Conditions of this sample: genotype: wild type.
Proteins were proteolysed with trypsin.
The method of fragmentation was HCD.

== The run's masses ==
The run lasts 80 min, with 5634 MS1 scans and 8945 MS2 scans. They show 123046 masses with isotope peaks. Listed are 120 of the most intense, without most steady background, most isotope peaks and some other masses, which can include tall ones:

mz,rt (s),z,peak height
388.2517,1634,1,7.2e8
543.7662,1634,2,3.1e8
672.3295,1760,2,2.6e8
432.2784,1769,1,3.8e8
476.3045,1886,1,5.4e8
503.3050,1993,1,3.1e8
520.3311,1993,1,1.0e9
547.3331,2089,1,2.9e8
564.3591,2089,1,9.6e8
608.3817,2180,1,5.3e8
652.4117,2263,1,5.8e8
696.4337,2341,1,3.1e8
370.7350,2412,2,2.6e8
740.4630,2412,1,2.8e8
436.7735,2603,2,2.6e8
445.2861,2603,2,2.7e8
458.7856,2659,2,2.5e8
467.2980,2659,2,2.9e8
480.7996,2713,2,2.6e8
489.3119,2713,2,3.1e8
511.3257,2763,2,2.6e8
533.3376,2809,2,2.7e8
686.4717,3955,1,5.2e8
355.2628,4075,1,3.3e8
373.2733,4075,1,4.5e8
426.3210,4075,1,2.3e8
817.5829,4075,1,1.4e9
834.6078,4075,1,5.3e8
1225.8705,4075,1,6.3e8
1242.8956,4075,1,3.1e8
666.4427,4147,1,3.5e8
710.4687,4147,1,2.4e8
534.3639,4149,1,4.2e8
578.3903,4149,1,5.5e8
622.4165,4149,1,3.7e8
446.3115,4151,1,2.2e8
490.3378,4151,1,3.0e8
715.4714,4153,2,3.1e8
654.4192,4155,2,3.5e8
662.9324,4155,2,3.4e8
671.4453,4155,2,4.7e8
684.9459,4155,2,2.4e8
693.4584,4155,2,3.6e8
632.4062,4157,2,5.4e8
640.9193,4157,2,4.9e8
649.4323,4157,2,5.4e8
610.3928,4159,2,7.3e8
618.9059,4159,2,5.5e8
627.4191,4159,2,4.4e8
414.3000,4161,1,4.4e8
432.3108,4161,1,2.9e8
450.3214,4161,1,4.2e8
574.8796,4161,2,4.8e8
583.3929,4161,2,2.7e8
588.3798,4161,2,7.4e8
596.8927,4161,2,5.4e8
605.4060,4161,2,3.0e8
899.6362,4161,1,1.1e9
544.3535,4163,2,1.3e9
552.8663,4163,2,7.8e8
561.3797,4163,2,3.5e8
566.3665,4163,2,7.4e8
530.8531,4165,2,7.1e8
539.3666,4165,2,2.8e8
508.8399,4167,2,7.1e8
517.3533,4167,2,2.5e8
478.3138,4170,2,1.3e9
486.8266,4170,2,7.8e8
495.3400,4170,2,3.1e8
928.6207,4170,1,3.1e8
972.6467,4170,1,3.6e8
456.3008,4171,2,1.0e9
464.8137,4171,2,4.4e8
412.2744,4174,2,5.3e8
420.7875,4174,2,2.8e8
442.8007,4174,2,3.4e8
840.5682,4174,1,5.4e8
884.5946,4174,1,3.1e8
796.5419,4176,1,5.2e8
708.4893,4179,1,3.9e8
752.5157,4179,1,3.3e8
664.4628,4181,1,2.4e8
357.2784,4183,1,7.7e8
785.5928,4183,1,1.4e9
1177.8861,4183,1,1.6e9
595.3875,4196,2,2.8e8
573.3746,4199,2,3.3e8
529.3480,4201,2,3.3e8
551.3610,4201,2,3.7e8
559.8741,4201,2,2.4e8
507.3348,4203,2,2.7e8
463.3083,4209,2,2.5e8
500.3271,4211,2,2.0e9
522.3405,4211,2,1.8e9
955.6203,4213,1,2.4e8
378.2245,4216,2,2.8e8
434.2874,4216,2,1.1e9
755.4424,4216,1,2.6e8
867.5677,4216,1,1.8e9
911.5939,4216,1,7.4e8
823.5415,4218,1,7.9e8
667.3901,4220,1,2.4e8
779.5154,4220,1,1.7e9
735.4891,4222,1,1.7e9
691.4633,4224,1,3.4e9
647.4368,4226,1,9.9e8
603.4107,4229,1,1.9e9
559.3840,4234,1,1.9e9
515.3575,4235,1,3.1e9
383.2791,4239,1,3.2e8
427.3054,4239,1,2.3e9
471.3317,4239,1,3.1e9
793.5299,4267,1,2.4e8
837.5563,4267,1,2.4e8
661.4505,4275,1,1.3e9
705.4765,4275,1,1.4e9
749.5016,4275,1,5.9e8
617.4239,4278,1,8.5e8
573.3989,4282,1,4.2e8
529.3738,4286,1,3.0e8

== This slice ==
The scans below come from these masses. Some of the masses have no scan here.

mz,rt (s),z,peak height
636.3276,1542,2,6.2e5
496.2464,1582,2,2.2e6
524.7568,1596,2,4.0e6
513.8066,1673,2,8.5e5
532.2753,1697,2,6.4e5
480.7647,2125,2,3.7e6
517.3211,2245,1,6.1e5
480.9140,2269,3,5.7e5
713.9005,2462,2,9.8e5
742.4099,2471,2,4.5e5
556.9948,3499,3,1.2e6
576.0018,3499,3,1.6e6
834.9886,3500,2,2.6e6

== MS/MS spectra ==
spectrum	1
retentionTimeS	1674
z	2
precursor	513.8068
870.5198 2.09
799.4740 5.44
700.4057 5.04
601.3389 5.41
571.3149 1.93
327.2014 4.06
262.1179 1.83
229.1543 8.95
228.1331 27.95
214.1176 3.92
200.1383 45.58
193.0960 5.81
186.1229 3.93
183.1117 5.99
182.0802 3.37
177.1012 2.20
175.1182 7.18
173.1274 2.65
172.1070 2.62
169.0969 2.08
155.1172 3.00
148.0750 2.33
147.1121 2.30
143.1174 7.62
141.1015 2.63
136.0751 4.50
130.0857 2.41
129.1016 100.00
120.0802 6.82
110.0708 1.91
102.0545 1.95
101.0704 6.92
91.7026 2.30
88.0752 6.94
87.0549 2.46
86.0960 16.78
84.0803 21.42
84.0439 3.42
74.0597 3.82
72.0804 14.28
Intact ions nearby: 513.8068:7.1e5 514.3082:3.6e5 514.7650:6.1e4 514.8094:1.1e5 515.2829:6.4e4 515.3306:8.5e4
Explained peaks:
- 72.08: imm. V
- 84.04: imm. Q-NH3
- 86.10: imm. L/I
- 87.05: imm. N
- 101.07: imm. Q
- 129.10: a1
- 175.12: y1
- 186.12: internal VN-CO
- 200.14: a2
- 214.12: internal VN
- 228.13: b2
- 327.20: b3
- 601.34: y5
- 700.41: y6
- 799.47: y7
- 870.52: y8
Peptide call: (+57.02)-VAVVNQIAR
Probability correct: 85%
Lower-ranked matches: n/a

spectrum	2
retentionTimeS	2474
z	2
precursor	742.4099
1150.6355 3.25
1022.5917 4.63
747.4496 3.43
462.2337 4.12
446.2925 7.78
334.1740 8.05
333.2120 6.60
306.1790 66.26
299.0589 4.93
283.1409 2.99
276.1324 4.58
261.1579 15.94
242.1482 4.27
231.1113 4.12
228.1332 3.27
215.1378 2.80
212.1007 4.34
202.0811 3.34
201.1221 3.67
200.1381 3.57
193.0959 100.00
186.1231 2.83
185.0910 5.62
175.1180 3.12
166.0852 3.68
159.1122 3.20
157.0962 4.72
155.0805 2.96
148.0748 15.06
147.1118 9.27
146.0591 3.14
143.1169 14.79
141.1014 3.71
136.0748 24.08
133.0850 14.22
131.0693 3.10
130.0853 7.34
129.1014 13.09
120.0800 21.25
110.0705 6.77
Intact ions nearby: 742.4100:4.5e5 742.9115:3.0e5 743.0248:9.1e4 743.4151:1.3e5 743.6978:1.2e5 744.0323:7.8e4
Explained peaks:
- 120.08: imm. F
- 129.10: y1-H2O
- 130.09: y1-NH3
- 136.07: imm. Y
- 147.11: y1
- 193.10: a1
- 201.12: internal TV
- 242.15: internal IQ
- 276.13: internal QF
- 306.18: a2
- 333.21: y3
- 334.17: b2
- 446.29: y4
- 462.23: b3
- 747.45: y7
- 1022.59: y9
- 1150.64: y10
Peptide call: (+57.02)-YIQFQTTVISVK
Probability correct: 75%
Lower-ranked matches: n/a

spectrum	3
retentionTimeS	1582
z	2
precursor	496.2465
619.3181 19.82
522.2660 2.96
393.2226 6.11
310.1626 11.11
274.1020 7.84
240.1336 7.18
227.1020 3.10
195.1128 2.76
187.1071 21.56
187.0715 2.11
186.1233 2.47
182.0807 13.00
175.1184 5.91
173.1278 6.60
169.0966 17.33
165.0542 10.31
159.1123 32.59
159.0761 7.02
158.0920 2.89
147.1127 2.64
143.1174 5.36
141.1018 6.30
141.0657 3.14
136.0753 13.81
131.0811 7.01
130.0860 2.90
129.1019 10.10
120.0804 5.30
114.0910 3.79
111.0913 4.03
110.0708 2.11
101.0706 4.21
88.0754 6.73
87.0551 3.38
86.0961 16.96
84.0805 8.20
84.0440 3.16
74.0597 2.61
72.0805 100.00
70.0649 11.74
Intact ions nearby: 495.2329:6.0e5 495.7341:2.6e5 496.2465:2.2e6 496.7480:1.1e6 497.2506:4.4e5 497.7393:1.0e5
Explained peaks:
- 70.06: imm. P
- 72.08: imm. V
- 84.04: imm. E-H2O
- 120.08: imm. F
- 131.08: internal SA-CO
- 141.07: internal SA-H2O
- 158.09: y1-NH3
- 159.08: internal SA
- 159.11: a2
- 169.10: b2-H2O
- 175.12: y1
- 187.07: internal AD
- 187.11: b2
- 227.10: internal PE
- 240.13: b3-H2O
- 274.10: internal SAD
- 310.16: y5 2+
- 393.22: y3
- 522.27: y4
- 619.32: y5
Peptide call: VSADPEFAR
Probability correct: 99%
Lower-ranked matches: n/a

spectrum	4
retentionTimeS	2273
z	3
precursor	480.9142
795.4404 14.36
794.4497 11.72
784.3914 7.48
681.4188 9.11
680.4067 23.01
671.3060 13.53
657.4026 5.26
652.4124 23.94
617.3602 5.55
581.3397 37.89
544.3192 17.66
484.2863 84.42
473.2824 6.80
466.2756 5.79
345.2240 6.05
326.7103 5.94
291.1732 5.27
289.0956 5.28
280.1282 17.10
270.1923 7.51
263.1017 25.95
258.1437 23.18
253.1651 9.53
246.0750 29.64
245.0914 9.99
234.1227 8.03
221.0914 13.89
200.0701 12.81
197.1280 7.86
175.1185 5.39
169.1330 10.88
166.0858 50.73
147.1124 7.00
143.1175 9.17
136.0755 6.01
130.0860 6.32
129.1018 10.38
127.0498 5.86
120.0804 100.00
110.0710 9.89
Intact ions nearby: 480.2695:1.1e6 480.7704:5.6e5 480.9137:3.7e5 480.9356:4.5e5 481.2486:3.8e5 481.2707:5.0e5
Explained peaks:
- 110.07: imm. H
- 129.10: y1-H2O
- 130.09: y1-NH3
- 147.11: y1
- 258.14: a2
- 617.36: y6
Peptide call: (+57.02)-DLAGC(+57.02)IHGLSNVK
Probability correct: 20%
Lower-ranked matches: DLAGC(+57.02)IH(+57.02)GLSNVK (prob. 10%)

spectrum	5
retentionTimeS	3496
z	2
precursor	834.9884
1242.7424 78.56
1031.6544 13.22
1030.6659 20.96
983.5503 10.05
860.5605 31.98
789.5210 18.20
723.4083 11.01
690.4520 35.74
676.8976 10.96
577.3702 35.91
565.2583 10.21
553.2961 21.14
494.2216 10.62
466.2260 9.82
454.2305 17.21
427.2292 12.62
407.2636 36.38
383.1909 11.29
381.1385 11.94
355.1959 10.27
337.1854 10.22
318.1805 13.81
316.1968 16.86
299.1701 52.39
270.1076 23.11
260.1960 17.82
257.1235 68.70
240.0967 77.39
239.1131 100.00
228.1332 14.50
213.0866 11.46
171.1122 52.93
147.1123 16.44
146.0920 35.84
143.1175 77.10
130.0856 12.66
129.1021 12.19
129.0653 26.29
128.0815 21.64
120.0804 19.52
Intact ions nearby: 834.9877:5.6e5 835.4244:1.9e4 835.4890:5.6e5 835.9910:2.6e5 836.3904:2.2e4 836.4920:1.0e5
Explained peaks:
- 120.08: imm. F
- 129.10: y1-H2O
- 130.09: y1-NH3
- 143.12: a2
- 147.11: y1
- 171.11: b2
- 213.09: internal PD
- 228.13: internal VQ
- 257.12: internal QQ
- 260.20: y2
- 270.11: internal PDG
- 299.17: b3
- 318.18: internal GIF
- 383.19: internal PDGL
- 407.26: y3
- 427.23: b4
- 454.23: internal PDGLA
- 553.30: internal PDGLAV
- 577.37: y5
- 676.90: y13-H2O 2+
- 690.45: y6
- 789.52: y7
- 860.56: y8
- 1030.67: y10
- 1242.74: y12
Peptide call: AVQQPDGLAVLGIFLK
Probability correct: 99%
Lower-ranked matches: n/a

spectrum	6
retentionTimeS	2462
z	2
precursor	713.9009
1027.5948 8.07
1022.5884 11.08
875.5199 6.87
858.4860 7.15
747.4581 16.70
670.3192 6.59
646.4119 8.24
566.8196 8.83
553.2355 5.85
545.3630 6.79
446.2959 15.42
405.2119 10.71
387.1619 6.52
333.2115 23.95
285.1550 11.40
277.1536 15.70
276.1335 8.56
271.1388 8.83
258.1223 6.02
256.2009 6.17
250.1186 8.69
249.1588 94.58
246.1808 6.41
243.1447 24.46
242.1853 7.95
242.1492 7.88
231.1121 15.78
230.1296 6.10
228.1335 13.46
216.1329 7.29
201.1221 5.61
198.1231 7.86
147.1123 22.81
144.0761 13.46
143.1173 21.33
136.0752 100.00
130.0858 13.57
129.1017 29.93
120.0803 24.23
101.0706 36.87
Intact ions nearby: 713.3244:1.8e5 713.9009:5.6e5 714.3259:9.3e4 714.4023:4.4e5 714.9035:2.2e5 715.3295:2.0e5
Explained peaks:
- 101.07: imm. Q
- 120.08: imm. F
- 129.10: y1-H2O
- 130.09: y1-NH3
- 136.08: imm. Y
- 147.11: y1
- 201.12: internal TV
- 242.15: internal IQ
- 246.18: y2
- 249.16: a2
- 276.13: internal QF
- 277.15: b2
- 333.21: y3
- 405.21: b3
- 446.30: y4
- 545.36: y5
- 566.82: y10-H2O 2+
- 646.41: y6
- 747.46: y7
- 858.49: y8-NH3
- 875.52: y8
- 1022.59: y9
Peptide call: YIQFQTTVISVK
Probability correct: 98%
Lower-ranked matches: n/a

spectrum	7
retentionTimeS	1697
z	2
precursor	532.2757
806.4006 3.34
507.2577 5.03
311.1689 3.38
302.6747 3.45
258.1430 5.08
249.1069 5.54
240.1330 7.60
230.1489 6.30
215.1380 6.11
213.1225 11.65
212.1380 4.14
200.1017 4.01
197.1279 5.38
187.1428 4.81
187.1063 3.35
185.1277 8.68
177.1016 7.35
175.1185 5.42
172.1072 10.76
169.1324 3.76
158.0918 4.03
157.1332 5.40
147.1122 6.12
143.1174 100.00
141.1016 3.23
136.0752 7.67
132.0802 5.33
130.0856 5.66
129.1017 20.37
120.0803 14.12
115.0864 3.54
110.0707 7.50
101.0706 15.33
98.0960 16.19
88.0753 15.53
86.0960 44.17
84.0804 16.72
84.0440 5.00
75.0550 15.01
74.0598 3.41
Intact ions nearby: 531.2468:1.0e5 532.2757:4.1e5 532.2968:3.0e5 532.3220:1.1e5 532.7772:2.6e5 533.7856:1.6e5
Explained peaks:
- 74.06: imm. T
- 84.08: imm. K-NH3
- 86.10: imm. L/I
- 129.10: y1-H2O
- 130.09: y1-NH3
- 143.12: a1
- 147.11: y1
- 157.13: internal AL-CO
- 185.13: internal AL
- 230.15: a2
- 240.13: b2-H2O
- 258.14: b2
- 311.17: b3-H2O
- 507.26: y4
- 806.40: y7
Peptide call: (+57.02)-ISALDTC(+57.02)VK
Probability correct: 40%
Lower-ranked matches: n/a

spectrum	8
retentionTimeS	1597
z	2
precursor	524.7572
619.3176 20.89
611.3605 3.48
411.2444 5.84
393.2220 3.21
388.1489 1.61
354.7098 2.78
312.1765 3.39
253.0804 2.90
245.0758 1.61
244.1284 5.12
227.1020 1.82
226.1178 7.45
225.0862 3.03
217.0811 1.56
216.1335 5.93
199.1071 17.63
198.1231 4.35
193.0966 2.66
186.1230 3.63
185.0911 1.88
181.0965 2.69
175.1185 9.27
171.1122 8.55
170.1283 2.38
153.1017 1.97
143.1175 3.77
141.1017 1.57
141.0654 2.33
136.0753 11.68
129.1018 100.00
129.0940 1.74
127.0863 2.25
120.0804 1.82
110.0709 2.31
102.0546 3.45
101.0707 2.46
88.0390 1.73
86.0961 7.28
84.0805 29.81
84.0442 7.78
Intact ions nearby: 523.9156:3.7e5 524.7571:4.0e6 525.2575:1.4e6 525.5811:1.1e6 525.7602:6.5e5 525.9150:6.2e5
Explained peaks:
- 84.04: imm. E-H2O
- 88.04: imm. D
- 102.05: imm. E
- 120.08: imm. F
- 129.10: a1
- 175.12: y1
- 199.11: internal PE-CO
- 216.13: a2
- 226.12: b2-H2O
- 227.10: internal PE
- 244.13: b2
- 393.22: y3
- 619.32: y5
Peptide call: (+57.02)-VSADPEFAR
Probability correct: 35%
Lower-ranked matches: n/a

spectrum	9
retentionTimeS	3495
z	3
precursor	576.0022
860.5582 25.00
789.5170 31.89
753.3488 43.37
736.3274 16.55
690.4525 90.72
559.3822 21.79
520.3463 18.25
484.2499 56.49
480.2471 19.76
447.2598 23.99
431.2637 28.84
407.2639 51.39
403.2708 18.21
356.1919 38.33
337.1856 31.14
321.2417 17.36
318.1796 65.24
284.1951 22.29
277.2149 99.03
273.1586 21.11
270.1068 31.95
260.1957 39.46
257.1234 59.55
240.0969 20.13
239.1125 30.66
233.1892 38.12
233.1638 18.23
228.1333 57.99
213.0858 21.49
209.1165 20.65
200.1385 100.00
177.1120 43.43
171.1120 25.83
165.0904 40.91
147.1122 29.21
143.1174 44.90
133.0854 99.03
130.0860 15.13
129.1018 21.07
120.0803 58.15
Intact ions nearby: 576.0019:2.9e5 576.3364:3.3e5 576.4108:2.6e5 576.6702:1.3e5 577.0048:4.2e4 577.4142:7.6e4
Compared with scan 5, the neutral mass is about 57.02 Da heavier. The peaks in common include scan 5's y1, y2, y3, y6, y7 and y8. Shifted by that mass: scan 5's b2 to 228.13, b3 to 356.19, b4 to 484.25.
Explained peaks:
- 120.08: imm. F
- 129.10: y1-H2O
- 130.09: y1-NH3
- 143.12: internal GL-CO
- 147.11: y1
- 171.11: internal GL
- 200.14: a2
- 213.09: internal PD
- 228.13: b2
- 257.12: internal QQ
- 260.20: y2
- 270.11: internal PDG
- 284.20: internal LAV
- 318.18: internal GIF
- 356.19: b3
- 407.26: y3
- 431.26: internal LGIF
- 484.25: b4
- 520.35: y4
- 690.45: y6
- 736.33: b7-NH3
- 753.35: b7
- 789.52: y7
- 860.56: y8
Peptide call: (+57.02)-AVQQPDGLAVLGIFLK
Probability correct: 75%
Lower-ranked matches: n/a

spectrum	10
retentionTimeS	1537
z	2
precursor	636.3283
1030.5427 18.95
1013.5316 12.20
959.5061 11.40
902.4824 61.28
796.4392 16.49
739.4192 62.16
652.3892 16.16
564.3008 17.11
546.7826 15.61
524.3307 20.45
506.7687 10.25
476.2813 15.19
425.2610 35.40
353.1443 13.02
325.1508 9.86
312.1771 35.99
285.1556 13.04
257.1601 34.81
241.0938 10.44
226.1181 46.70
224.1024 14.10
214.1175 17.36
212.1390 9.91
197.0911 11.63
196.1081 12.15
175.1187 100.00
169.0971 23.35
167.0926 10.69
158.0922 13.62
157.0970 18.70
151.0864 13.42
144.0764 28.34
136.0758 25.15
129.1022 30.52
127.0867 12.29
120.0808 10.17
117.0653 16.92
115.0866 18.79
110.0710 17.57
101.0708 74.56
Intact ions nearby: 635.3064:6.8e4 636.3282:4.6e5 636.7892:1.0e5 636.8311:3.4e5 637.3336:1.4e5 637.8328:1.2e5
Explained peaks: no assignments
Peptide call: no confident match

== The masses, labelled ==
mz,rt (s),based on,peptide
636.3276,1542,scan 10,unknown
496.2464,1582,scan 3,VSADPEFAR
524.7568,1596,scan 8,(+57.02)-VSADPEFAR (only a guess)
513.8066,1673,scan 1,(+57.02)-VAVVNQIAR
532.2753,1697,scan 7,(+57.02)-ISALDTC(+57.02)VK (only a guess)
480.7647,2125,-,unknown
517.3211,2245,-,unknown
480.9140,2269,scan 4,(+57.02)-DLAGC(+57.02)IHGLSNVK (only a guess)
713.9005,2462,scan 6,YIQFQTTVISVK
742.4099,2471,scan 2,(+57.02)-YIQFQTTVISVK (uncertain)
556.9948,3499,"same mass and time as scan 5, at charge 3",AVQQPDGLAVLGIFLK
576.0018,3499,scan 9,(+57.02)-AVQQPDGLAVLGIFLK (uncertain)
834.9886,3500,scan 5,AVQQPDGLAVLGIFLK